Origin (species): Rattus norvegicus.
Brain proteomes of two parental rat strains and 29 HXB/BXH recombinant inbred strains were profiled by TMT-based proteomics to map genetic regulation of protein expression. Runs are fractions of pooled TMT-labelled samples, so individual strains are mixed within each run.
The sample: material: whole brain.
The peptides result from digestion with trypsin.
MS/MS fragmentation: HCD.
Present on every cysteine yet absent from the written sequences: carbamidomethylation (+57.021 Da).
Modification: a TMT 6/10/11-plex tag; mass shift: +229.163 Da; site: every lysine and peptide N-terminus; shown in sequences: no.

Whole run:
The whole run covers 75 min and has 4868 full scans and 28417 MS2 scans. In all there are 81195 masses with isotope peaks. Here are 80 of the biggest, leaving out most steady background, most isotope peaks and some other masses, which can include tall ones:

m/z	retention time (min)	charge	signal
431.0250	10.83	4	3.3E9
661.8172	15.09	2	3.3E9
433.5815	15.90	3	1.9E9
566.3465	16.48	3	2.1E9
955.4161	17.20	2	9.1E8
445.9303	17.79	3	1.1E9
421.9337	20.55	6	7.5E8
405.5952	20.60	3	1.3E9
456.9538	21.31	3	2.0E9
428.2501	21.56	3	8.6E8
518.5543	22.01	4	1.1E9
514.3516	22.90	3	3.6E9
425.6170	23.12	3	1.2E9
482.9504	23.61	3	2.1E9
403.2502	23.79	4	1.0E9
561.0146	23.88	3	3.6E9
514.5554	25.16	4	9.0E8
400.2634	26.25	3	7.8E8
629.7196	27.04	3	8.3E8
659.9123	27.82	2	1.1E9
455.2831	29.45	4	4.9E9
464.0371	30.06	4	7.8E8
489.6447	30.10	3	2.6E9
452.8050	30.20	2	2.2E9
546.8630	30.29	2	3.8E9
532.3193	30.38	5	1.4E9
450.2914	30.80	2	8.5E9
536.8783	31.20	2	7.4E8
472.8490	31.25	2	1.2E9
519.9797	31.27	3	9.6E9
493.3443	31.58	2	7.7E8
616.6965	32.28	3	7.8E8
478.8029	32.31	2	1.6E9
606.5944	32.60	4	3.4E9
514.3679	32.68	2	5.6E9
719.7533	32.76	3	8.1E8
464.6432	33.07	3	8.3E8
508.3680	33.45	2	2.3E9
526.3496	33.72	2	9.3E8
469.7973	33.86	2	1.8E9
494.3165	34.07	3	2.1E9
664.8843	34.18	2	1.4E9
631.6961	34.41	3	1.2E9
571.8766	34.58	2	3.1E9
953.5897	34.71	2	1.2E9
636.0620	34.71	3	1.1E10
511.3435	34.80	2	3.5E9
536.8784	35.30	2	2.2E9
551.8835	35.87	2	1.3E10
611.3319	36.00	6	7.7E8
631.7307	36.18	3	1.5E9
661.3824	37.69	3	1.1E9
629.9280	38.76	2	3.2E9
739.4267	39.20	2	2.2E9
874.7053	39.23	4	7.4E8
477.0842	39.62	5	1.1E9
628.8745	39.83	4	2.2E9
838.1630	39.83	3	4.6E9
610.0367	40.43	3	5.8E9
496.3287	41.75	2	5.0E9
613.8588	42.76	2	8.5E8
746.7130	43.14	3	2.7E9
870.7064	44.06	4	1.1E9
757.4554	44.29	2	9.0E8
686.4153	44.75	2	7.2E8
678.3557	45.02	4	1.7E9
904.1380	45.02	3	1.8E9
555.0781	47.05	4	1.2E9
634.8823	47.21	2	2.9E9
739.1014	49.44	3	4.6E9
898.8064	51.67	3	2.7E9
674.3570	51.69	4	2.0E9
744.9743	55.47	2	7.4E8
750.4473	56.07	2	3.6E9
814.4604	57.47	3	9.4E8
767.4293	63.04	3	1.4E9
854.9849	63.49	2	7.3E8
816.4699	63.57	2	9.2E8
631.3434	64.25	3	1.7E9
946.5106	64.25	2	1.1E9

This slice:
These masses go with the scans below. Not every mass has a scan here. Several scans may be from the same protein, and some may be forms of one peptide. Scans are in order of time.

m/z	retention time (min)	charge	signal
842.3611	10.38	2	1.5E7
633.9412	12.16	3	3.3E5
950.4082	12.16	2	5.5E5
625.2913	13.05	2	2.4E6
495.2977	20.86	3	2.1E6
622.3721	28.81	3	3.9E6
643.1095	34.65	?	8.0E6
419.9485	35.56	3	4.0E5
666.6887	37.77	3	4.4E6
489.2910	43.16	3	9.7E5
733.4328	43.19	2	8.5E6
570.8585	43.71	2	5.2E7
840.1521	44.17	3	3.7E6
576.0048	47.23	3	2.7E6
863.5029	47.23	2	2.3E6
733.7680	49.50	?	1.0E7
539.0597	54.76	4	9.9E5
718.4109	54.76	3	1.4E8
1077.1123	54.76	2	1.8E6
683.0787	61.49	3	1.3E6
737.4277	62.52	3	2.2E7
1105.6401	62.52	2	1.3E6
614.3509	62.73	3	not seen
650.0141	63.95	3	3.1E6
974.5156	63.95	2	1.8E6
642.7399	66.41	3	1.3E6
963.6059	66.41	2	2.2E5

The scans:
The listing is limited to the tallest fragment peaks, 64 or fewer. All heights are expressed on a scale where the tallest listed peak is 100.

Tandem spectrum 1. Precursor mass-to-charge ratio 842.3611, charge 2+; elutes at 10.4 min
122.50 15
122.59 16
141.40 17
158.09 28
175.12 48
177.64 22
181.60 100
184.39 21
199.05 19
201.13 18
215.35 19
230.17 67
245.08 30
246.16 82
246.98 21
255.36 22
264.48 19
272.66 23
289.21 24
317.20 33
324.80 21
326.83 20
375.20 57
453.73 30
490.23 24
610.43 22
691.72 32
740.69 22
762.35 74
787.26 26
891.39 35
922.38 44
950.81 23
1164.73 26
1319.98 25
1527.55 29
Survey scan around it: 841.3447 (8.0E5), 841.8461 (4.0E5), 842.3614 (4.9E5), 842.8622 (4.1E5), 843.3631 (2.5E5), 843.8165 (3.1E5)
Top candidate: SGSGEDESSEDEAR, probability 0.99
From: RNA polymerase II-associated factor 1 homolog (Paf1, Q4V886)
Labelled peaks: 158.09 (y1-NH3+), 175.12 (y1+), 230.17 (intact tag), 246.16 (y2+), 289.21 (a1+), 317.20 (b1+), 375.20 (y3+), 490.23 (y4+), 762.35 (b6+), 891.39 (b7+), 922.38 (y8+)

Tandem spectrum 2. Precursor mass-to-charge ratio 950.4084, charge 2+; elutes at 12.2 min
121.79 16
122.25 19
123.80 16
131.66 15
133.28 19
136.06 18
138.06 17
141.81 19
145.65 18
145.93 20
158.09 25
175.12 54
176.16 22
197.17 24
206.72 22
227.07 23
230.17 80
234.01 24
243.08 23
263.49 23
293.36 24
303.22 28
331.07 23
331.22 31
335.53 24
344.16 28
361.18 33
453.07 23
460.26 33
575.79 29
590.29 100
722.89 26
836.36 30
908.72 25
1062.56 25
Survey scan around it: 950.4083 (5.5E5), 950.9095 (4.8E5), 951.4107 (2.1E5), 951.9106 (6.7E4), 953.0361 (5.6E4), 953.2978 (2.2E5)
Top candidate: TESECTEEDQTGER, probability 0.90
From: Rho guanine nucleotide exchange factor 25 (Arhgef25, Q6P720)
Labelled peaks: 158.09 (y1-NH3+), 175.12 (y1+), 230.17 (intact tag), 303.22 (a1+), 331.22 (b1+), 344.16 (y3-NH3+), 361.18 (y3+), 460.26 (b2+), 590.29 (y5+), 836.36 (b5+)

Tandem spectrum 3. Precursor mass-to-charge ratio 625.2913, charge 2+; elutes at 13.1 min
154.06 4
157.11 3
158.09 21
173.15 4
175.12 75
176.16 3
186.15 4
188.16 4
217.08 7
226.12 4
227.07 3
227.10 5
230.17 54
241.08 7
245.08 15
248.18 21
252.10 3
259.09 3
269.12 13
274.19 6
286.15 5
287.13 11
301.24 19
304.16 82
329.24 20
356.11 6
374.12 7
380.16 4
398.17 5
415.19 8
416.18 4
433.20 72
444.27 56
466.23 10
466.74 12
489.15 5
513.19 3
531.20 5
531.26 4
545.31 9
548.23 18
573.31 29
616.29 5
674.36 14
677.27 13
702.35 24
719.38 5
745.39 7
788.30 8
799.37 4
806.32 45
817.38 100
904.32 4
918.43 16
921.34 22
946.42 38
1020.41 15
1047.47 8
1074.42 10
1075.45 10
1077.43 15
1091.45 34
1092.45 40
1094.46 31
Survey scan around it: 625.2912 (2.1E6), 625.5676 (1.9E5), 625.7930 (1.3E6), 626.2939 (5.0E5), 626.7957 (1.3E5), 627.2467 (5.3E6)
Top candidate: VDEEDEER, probability 0.99
From: Pre-rRNA-processing protein TSR1 homolog (Tsr1, D3ZEM8)
Labelled peaks: 157.11 (y1-H2O+), 158.09 (y1-NH3+), 175.12 (y1+), 217.08 (internal DE-CO), 227.07 (internal DE-H2O), 230.17 (intact tag), 241.08 (internal EE-H2O), 245.08 (internal DE), 259.09 (internal EE), 286.15 (y2-H2O+), 287.13 (y2-NH3+), 301.24 (a1+), 304.16 (y2+), 329.24 (b1+), 356.11 (internal DEE-H2O), 374.12 (internal DEE), 415.19 (y3-H2O+), 416.18 (y3-NH3+), 433.20 (y3+), 444.27 (b2+), 489.15 (internal DEED), 531.20 (y4-NH3+), 545.31 (a3+), 548.23 (y4+), 573.31 (b3+), 616.29 (prec-H2O++), 674.36 (a4+), 677.27 (y5+), 702.35 (b4+), 788.30 (y6-H2O+), 799.37 (b5-H2O+), 806.32 (y6+), 817.38 (b5+), 904.32 (y7-NH3+), 918.43 (a6+), 921.34 (y7+), 946.42 (b6+), 1047.47 (a7+), 1075.45 (b7+)

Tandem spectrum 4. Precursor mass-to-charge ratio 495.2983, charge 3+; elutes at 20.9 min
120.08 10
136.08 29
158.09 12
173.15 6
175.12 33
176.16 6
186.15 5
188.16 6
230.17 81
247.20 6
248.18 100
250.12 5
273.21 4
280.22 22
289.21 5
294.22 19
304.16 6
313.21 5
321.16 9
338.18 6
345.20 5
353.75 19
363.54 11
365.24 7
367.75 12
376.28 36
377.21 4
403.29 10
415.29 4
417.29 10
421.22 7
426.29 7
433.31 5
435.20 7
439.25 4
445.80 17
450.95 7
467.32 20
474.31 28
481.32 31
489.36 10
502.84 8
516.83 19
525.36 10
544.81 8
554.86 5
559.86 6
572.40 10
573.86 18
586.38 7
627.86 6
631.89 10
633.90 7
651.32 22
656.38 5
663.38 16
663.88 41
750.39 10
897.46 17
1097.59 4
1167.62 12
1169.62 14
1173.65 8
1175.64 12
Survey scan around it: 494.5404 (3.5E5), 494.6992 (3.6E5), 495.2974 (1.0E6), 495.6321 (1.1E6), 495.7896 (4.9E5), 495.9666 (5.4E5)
Top candidate: KFVGAANYR, probability 0.99
From: Jouberin (Ahi1, Q6DTM3)
Labelled peaks: 120.08 (imm. F), 136.08 (imm. Y), 158.09 (y1-NH3+), 175.12 (y1+), 230.17 (intact tag), 294.22 (b1++), 321.16 (y2-NH3+), 338.18 (y2+), 367.75 (b2++), 417.29 (b3++), 435.20 (y3-NH3+), 445.80 (b4++), 481.32 (b5++), 516.83 (b6++), 573.86 (b7++), 651.32 (y6+), 750.39 (y7+), 897.46 (y8+)

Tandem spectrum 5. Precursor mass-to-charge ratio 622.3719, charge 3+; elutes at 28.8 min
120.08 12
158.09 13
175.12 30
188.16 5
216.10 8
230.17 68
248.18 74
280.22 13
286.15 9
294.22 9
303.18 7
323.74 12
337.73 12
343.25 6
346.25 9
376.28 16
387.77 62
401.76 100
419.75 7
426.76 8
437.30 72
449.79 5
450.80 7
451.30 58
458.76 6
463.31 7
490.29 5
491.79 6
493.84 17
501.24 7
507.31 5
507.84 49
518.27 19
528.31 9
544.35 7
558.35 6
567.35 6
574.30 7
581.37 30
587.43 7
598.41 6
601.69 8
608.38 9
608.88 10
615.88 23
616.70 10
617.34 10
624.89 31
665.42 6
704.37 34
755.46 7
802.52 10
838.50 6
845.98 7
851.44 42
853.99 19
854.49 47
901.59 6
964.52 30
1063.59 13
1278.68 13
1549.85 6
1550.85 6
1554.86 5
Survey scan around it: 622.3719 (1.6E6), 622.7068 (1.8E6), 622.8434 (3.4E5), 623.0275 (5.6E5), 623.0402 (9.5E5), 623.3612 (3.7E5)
Top candidate: KSQVLFSVSQGAR, probability 0.99
From: Chondroitin sulfate proteoglycan 4 (Cspg4, Q00657)
Labelled peaks: 120.08 (imm. F), 158.09 (y1-NH3+), 175.12 (y1+), 216.10 (internal SQ), 230.17 (intact tag), 286.15 (y3-NH3+), 294.22 (b1++), 303.18 (y3+), 337.73 (b2++), 401.76 (b3++), 451.30 (b4++), 501.24 (y5-NH3+), 507.84 (b5++), 518.27 (y5+), 581.37 (b6++), 587.43 (b1+), 615.88 (b7-H2O++), 616.70 (prec-NH3+++), 617.34 (y6+), 624.89 (b7++), 665.42 (b8-H2O++), 704.37 (y7+), 802.52 (b3+), 851.44 (y8+), 901.59 (b4+), 964.52 (y9+), 1063.59 (y10+), 1278.68 (y12+)

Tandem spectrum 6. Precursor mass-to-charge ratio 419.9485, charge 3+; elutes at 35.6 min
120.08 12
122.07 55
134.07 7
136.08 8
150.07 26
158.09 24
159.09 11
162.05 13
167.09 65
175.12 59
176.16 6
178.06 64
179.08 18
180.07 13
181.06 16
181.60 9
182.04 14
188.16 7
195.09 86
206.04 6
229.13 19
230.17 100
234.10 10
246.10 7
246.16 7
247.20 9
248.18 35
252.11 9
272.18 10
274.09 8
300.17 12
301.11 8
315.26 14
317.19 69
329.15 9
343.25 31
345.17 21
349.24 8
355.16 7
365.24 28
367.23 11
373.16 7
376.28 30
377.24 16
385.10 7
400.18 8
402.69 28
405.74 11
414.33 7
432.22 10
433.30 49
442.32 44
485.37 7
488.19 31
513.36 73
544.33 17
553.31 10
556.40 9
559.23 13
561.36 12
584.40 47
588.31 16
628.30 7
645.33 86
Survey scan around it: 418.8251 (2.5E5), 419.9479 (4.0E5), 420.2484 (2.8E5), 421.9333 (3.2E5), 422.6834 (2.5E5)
Top candidate: LVAALQGK, probability 0.99
From: E3 ubiquitin-protein ligase HERC2 (Herc2, A0A0G2JUC9)
Labelled peaks: 230.17 (intact tag), 315.26 (a1+), 343.25 (b1+), 376.28 (y1+), 414.33 (a2+), 433.30 (y2+), 442.32 (b2+), 485.37 (a3+), 513.36 (b3+), 544.33 (y3-NH3+), 556.40 (a4+), 561.36 (y3+), 584.40 (b4+)

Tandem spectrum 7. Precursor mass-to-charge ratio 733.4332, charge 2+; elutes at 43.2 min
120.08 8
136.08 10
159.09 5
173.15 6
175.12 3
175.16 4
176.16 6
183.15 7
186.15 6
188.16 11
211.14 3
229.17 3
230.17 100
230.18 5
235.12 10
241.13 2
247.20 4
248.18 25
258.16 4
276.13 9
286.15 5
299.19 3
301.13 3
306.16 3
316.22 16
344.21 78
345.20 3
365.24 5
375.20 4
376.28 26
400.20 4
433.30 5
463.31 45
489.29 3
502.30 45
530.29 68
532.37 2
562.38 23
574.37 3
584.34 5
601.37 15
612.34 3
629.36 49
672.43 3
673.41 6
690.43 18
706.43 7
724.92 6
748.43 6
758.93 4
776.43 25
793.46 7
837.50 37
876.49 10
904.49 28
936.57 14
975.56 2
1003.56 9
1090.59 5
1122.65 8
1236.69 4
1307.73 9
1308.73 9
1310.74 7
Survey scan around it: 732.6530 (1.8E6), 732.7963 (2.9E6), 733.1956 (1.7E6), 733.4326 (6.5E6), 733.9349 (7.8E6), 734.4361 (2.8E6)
Top candidate: NWVFQVSK, probability 0.99
From: E3 ubiquitin-protein ligase (Hectd1, D3ZLS5)
Labelled peaks: 120.08 (imm. F), 159.09 (imm. W), 230.17 (intact tag), 258.16 (internal WV-CO), 276.13 (internal FQ), 286.15 (internal WV), 316.22 (a1+), 344.21 (b1+), 375.20 (internal VFQ), 376.28 (y1+), 463.31 (y2+), 502.30 (a2+), 530.29 (b2+), 562.38 (y3+), 601.37 (a3+), 612.34 (b3-NH3+), 629.36 (b3+), 672.43 (y4-H2O+), 673.41 (y4-NH3+), 690.43 (y4+), 724.92 (prec-NH3++), 748.43 (a4+), 776.43 (b4+), 837.50 (y5+), 876.49 (a5+), 904.49 (b5+), 936.57 (y6+), 975.56 (a6+), 1003.56 (b6+), 1090.59 (b7+), 1122.65 (y7+)

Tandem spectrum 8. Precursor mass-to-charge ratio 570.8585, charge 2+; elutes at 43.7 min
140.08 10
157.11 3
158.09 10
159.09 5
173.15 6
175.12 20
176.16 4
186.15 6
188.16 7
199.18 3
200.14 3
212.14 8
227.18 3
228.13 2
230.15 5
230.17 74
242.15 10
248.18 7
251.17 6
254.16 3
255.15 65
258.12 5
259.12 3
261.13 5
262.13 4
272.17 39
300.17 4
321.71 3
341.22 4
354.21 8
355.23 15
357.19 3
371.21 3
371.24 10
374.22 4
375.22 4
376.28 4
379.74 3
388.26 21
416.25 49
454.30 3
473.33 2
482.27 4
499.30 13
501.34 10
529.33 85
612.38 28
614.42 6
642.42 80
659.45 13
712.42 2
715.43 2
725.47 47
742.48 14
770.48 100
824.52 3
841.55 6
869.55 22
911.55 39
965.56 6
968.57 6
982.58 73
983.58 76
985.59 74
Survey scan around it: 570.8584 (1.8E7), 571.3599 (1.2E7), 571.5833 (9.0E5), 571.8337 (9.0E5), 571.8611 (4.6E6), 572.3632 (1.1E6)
Top candidate: WIIQVPR, probability 0.99
From: AMP deaminase 3 (Ampd3, O09178)
Labelled peaks: 157.11 (y1-H2O+), 158.09 (y1-NH3+), 159.09 (imm. W), 175.12 (y1+), 199.18 (internal II-CO), 200.14 (internal QV-CO), 227.18 (internal II), 228.13 (internal QV), 230.17 (intact tag), 242.15 (internal IQ), 254.16 (y2-H2O+), 255.15 (y2-NH3+), 272.17 (y2+), 341.22 (internal IQV), 354.21 (y3-NH3+), 355.23 (internal IIQ), 371.24 (y3+), 388.26 (a1+), 416.25 (b1+), 454.30 (internal IIQV), 482.27 (y4-NH3+), 499.30 (y4+), 501.34 (a2+), 529.33 (b2+), 612.38 (y5+), 614.42 (a3+), 642.42 (b3+), 725.47 (y6+), 742.48 (a4+), 770.48 (b4+), 841.55 (a5+), 869.55 (b5+)

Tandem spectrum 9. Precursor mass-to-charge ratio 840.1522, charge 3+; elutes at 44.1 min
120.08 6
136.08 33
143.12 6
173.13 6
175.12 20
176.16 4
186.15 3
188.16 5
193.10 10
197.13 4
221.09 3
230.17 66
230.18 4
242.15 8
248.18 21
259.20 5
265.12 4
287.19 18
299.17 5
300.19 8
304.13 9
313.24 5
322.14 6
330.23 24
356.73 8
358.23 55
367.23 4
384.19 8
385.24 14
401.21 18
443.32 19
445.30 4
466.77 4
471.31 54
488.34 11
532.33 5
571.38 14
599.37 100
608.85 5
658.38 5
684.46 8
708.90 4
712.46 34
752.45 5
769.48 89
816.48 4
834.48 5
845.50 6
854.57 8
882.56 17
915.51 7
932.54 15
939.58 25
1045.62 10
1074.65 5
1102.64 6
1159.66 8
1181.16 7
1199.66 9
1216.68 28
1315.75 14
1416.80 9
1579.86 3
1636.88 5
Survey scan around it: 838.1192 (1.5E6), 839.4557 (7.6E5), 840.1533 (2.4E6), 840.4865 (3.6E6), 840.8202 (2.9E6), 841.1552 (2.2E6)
Top candidate: GAIQLGIGYTVGNLSSKPER, probability 0.99
From: Phosphatidylinositol 4-phosphate 5-kinase type-1 gamma (Pip5k1c, Q5I6B8)
Labelled peaks: 136.08 (imm. Y), 175.12 (y1+), 193.10 (internal GY-CO), 221.09 (internal GY), 230.17 (intact tag), 242.15 (internal IQ), 259.20 (a1+), 265.12 (internal YT), 287.19 (b1+), 299.17 (internal QLG), 304.13 (internal GYT-H2O), 322.14 (internal GYT), 330.23 (a2+), 358.23 (b2+), 384.19 (y3-NH3+), 401.21 (y3+), 443.32 (a3+), 445.30 (internal SK), 466.77 (y6++), 471.31 (b3+), 532.33 (internal SSK), 571.38 (a4+), 599.37 (b4+), 608.85 (y9++), 658.38 (y10++), 684.46 (a5+), 708.90 (y11++), 712.46 (b5+), 752.45 (b6-NH3+), 769.48 (b6+), 834.48 (prec-NH3+++), 845.50 (y5+), 854.57 (a7+), 882.56 (b7+), 915.51 (y6-NH3+), 932.54 (y6+), 939.58 (b8+), 1045.62 (y7+), 1074.65 (a9+), 1102.64 (b9+), 1159.66 (y8+), 1199.66 (y9-NH3+), 1216.68 (y9+), 1315.75 (y10+), 1416.80 (y11+), 1579.86 (y12+), 1636.88 (y13+)

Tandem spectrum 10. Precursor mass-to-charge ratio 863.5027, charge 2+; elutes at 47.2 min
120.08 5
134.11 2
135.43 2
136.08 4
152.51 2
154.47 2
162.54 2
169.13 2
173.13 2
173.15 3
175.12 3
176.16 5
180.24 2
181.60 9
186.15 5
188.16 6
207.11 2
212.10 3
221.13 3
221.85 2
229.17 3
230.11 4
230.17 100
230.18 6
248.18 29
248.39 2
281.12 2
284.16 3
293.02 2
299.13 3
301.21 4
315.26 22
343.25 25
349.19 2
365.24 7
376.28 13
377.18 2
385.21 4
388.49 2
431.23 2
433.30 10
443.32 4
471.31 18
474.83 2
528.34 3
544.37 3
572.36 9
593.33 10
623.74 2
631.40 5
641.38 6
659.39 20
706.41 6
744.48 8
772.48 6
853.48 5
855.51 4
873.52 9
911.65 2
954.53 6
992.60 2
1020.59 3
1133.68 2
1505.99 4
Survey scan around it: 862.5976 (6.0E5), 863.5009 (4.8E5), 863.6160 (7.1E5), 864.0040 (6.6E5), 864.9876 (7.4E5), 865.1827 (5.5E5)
Top candidate: IQTSITFLCGK, probability 0.99
From: Cation-independent mannose-6-phosphate receptor (Igf2r, G3V824)
Labelled peaks: 120.08 (imm. F), 212.10 (internal QT-H2O), 230.11 (internal QT), 230.17 (intact tag), 315.26 (a1+), 343.25 (b1+), 376.28 (y1+), 433.30 (y2+), 443.32 (a2+), 471.31 (b2+), 544.37 (a3+), 572.36 (b3+), 593.33 (y3+), 631.40 (a4+), 641.38 (b4-H2O+), 659.39 (b4+), 706.41 (y4+), 744.48 (a5+), 772.48 (b5+), 853.48 (y5+), 855.51 (b6-H2O+), 873.52 (b6+), 954.53 (y6+), 992.60 (a7+), 1020.59 (b7+), 1133.68 (b8+)

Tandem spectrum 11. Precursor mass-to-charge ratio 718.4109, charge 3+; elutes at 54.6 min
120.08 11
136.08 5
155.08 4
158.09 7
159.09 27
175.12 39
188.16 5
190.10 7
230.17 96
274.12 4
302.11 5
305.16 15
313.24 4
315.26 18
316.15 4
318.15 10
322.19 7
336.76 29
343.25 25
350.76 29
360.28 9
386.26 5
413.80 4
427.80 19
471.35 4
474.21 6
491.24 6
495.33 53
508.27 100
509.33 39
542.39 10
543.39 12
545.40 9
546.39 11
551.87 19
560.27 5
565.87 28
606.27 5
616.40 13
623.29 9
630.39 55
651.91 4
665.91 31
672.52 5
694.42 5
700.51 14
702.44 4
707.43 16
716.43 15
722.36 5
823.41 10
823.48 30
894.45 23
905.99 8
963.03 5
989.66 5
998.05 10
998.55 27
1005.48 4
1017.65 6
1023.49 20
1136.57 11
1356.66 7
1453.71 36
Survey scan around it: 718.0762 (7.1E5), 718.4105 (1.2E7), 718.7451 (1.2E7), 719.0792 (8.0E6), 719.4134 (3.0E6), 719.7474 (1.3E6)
Top candidate: LKPGYLEATVDWFR, probability 0.99
From: inorganic diphosphatase (Ppa1, Q499R7)
Labelled peaks: 120.08 (imm. F), 136.08 (imm. Y), 155.08 (internal PG), 158.09 (y1-NH3+), 159.09 (imm. W), 175.12 (y1+), 230.17 (intact tag), 274.12 (internal DW-CO), 302.11 (internal DW), 305.16 (y2-NH3+), 315.26 (a1+), 316.15 (internal TVD), 318.15 (internal PGY), 322.19 (y2+), 343.25 (b1+), 350.76 (b2++), 427.80 (b4++), 491.24 (y3-NH3+), 508.27 (y3+), 509.33 (b5++), 560.27 (y9-NH3++), 565.87 (b6++), 606.27 (y4-NH3+), 623.29 (y4+), 630.39 (b7++), 665.91 (b8++), 672.52 (a2+), 700.51 (b2+), 707.43 (b9-H2O++), 716.43 (b9++), 722.36 (y5+), 823.41 (y6+), 823.48 (b11++), 894.45 (y7+), 905.99 (y13++), 989.66 (a5+), 1005.48 (y8-H2O+), 1017.65 (b5+), 1023.49 (y8+), 1136.57 (y9+), 1356.66 (y11+), 1453.71 (y12+)

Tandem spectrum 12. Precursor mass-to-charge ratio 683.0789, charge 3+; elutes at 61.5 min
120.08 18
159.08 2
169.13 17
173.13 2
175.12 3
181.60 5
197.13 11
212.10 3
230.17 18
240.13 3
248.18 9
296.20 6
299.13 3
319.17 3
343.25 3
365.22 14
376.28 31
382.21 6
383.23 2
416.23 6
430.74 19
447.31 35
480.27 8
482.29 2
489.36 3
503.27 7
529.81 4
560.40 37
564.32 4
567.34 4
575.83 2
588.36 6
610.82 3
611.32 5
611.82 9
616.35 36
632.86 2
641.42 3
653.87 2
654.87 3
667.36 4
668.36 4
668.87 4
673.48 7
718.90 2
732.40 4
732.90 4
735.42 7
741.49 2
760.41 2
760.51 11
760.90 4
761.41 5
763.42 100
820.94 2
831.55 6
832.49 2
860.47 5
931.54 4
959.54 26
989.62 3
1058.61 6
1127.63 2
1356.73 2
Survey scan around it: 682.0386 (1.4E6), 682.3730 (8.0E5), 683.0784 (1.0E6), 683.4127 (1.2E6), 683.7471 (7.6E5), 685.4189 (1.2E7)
Top candidate: ADSLFPVVSAASIIAK, probability 0.99
From: Ribonuclease H2 subunit A (Rnaseh2a, Q5U209)
Labelled peaks: 120.08 (imm. F), 159.08 (internal SA), 169.13 (internal PV-CO), 197.13 (internal PV), 230.17 (intact tag), 296.20 (internal PVV), 376.28 (y1+), 383.23 (internal PVVS), 416.23 (b2+), 447.31 (y2+), 503.27 (b3+), 560.40 (y3+), 588.36 (a4+), 616.35 (b4+), 673.48 (y4+), 735.42 (a5+), 760.51 (y5+), 763.42 (b5+), 831.55 (y6+), 860.47 (b6+), 931.54 (a7+), 959.54 (b7+), 989.62 (y8+), 1058.61 (b8+), 1127.63 (b9-H2O+), 1356.73 (b12-H2O+)

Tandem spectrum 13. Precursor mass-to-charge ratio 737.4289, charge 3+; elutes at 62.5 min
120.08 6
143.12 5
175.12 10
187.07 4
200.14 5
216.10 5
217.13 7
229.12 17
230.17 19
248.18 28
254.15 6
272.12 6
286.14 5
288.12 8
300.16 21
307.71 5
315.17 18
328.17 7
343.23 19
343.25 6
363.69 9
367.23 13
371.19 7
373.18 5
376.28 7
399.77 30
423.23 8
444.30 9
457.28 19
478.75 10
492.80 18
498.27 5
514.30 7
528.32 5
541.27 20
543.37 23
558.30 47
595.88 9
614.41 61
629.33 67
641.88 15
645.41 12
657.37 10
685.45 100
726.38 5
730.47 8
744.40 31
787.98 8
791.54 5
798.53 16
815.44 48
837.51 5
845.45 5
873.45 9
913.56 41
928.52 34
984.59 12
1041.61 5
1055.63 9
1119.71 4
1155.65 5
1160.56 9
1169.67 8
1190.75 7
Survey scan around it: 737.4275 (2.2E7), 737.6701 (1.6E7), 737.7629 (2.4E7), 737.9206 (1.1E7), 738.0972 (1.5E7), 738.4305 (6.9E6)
Top candidate: ITVAALDAANLLASVPASQR, probability 0.99
From: Chondroitin sulfate proteoglycan 4 (Cspg4, Q00657)
Labelled peaks: 175.12 (y1+), 187.07 (internal DA), 216.10 (internal SQ), 229.12 (internal LD), 230.17 (intact tag), 300.16 (internal ALD), 343.25 (b1+), 371.19 (internal AALD), 373.18 (y3-NH3+), 444.30 (b2+), 541.27 (y5-NH3+), 543.37 (b3+), 558.30 (y5+), 614.41 (b4+), 657.37 (y6+), 685.45 (b5+), 744.40 (y7+), 798.53 (b6+), 815.44 (y8+), 913.56 (b7+), 928.52 (y9+), 984.59 (b8+), 1041.61 (y10+), 1055.63 (b9+), 1155.65 (y11+), 1169.67 (b10+)

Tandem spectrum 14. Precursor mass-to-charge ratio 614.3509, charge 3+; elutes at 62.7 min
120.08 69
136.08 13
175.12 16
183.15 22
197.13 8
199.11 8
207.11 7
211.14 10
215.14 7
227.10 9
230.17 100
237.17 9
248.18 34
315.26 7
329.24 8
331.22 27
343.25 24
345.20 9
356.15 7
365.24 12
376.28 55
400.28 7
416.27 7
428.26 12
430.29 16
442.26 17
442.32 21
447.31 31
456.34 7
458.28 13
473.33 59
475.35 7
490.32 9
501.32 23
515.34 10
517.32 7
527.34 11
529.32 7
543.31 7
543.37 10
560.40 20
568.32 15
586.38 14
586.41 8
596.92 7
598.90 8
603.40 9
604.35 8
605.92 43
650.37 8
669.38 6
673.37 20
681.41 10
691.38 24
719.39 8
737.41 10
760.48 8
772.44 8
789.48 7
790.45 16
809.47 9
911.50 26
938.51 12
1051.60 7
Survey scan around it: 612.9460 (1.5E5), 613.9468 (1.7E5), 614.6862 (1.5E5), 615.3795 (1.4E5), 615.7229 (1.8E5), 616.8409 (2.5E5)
Top candidate: TVSSSVIEQLFFVR, probability 0.99
From: COUP transcription factor 2 (Nr2f2, O09018)
Labelled peaks: 120.08 (imm. F), 175.12 (y1+), 230.17 (intact tag), 331.22 (b1+), 430.29 (b2+), 517.32 (b3+), 568.32 (y4+), 604.35 (b4+), 673.37 (b5-H2O+), 681.41 (y5+), 691.38 (b5+), 772.44 (b6-H2O+), 790.45 (b6+), 809.47 (y6+), 938.51 (y7+), 1051.60 (y8+)

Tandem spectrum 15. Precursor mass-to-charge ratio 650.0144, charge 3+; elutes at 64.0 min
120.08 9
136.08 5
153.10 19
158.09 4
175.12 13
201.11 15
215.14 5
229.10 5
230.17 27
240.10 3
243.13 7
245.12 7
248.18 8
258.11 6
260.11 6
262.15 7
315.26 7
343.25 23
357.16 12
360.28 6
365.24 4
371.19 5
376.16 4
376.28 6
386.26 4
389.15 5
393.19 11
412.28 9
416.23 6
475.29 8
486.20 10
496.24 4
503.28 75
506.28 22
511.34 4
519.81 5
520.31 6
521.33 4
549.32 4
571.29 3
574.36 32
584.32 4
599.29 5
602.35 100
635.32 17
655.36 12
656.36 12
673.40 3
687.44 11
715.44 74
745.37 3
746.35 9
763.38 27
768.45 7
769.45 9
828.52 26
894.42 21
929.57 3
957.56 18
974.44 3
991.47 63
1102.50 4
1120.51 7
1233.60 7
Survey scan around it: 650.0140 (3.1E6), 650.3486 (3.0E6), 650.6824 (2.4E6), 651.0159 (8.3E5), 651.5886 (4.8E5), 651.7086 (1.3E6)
Top candidate: LCVILEPMQELMSR, probability 0.99
From: Ldb1 protein (Ldb1, B2RYF3)
Labelled peaks: 158.09 (y1-NH3+), 175.12 (y1+), 201.11 (internal PM-CO), 215.14 (internal LE-CO), 229.10 (internal PM), 230.17 (intact tag), 240.10 (internal QE-H2O), 243.13 (internal LE), 245.12 (y2-NH3+), 258.11 (internal QE), 260.11 (internal CV), 262.15 (y2+), 315.26 (a1+), 343.25 (b1+), 357.16 (internal PMQ), 371.19 (internal QEL), 376.16 (y3-NH3+), 389.15 (internal MQE), 393.19 (y3+), 475.29 (a2+), 486.20 (internal EPMQ), 496.24 (y8++), 503.28 (b2+), 506.28 (y4+), 574.36 (a3+), 599.29 (internal PMQEL), 602.35 (b3+), 635.32 (y5+), 687.44 (a4+), 715.44 (b4+), 745.37 (y6-H2O+), 746.35 (y6-NH3+), 763.38 (y6+), 828.52 (b5+), 894.42 (y7+), 929.57 (a6+), 957.56 (b6+), 974.44 (y8-NH3+), 991.47 (y8+), 1102.50 (y9-H2O+), 1120.51 (y9+), 1233.60 (y10+)

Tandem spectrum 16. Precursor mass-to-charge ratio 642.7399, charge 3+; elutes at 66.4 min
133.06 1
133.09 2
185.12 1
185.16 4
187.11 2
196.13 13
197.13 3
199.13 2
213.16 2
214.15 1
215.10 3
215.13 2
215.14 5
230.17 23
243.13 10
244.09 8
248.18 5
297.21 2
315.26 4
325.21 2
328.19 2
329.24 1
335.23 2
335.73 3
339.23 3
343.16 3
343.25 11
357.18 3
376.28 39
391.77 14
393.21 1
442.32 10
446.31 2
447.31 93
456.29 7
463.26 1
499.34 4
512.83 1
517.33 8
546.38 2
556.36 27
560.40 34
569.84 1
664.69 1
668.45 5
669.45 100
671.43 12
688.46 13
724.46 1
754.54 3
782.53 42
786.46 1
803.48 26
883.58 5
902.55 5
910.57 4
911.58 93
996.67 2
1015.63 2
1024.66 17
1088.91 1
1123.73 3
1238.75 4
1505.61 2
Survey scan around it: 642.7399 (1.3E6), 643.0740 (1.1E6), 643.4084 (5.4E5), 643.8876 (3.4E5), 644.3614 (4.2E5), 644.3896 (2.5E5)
Top candidate: IVGGLIELVDQLAK, probability 0.99
From: Intraflagellar transport 20 (Ift20, D3ZSV1)
Labelled peaks: 185.16 (internal LV-CO), 187.11 (internal VD-CO), 213.16 (internal LV), 215.10 (internal VD), 215.14 (internal IE-CO), 230.17 (intact tag), 243.13 (internal IE), 244.09 (internal DQ), 315.26 (a1+), 328.19 (internal LVD), 343.16 (internal VDQ), 343.25 (b1+), 357.18 (internal DQL), 376.28 (y1+), 442.32 (b2+), 447.31 (y2+), 499.34 (b3+), 556.36 (b4+), 560.40 (y3+), 669.45 (b5+), 671.43 (y4-NH3+), 688.46 (y4+), 754.54 (a6+), 782.53 (b6+), 786.46 (y5-NH3+), 803.48 (y5+), 883.58 (a7+), 902.55 (y6+), 911.58 (b7+), 996.67 (a8+), 1015.63 (y7+), 1024.66 (b8+), 1123.73 (b9+), 1238.75 (b10+)

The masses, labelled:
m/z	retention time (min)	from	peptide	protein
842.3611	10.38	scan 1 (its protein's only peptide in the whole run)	SGSGEDESSEDEAR	Paf1 (rests on one peptide)
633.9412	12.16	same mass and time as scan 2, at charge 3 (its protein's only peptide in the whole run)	TESECTEEDQTGER	Arhgef25 (rests on one peptide)
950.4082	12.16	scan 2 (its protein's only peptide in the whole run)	TESECTEEDQTGER	Arhgef25 (rests on one peptide)
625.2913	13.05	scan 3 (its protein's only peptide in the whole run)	VDEEDEER	Tsr1 (rests on one peptide)
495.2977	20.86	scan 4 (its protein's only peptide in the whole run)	KFVGAANYR	Ahi1 (rests on one peptide)
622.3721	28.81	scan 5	KSQVLFSVSQGAR	Cspg4
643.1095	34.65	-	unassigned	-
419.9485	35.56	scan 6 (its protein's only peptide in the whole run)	LVAALQGK	Herc2 (rests on one peptide)
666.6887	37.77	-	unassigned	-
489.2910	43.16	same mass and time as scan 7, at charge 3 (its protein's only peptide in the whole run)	NWVFQVSK	Hectd1 (rests on one peptide)
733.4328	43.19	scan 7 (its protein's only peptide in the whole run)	NWVFQVSK	Hectd1 (rests on one peptide)
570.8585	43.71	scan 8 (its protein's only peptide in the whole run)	WIIQVPR	Ampd3 (rests on one peptide)
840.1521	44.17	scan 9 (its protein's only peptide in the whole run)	GAIQLGIGYTVGNLSSKPER	Pip5k1c (rests on one peptide)
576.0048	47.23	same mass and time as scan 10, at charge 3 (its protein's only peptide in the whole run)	IQTSITFLCGK	Igf2r (rests on one peptide)
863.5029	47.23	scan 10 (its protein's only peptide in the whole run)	IQTSITFLCGK	Igf2r (rests on one peptide)
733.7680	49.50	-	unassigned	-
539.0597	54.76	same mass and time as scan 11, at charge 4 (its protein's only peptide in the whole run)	LKPGYLEATVDWFR	Ppa1 (rests on one peptide)
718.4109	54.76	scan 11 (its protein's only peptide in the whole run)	LKPGYLEATVDWFR	Ppa1 (rests on one peptide)
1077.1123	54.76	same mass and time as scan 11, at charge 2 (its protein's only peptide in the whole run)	LKPGYLEATVDWFR	Ppa1 (rests on one peptide)
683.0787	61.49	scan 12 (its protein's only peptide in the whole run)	ADSLFPVVSAASIIAK	Rnaseh2a (rests on one peptide)
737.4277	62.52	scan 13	ITVAALDAANLLASVPASQR	Cspg4
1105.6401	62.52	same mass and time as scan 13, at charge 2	ITVAALDAANLLASVPASQR	Cspg4
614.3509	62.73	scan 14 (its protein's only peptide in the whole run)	TVSSSVIEQLFFVR	Nr2f2 (rests on one peptide)
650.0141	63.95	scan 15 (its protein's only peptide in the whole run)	LCVILEPMQELMSR	Ldb1 (rests on one peptide)
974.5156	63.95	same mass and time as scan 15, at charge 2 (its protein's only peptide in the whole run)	LCVILEPMQELMSR	Ldb1 (rests on one peptide)
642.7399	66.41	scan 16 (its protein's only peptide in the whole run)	IVGGLIELVDQLAK	Ift20 (rests on one peptide)
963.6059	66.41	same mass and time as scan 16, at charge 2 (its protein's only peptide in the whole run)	IVGGLIELVDQLAK	Ift20 (rests on one peptide)

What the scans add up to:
- Scans 5 and 13: 2 peptides of Chondroitin sulfate proteoglycan 4 (Cspg4, Q00657). These scans cover residues 466-478 and 1727-1746 of its 2326 residues.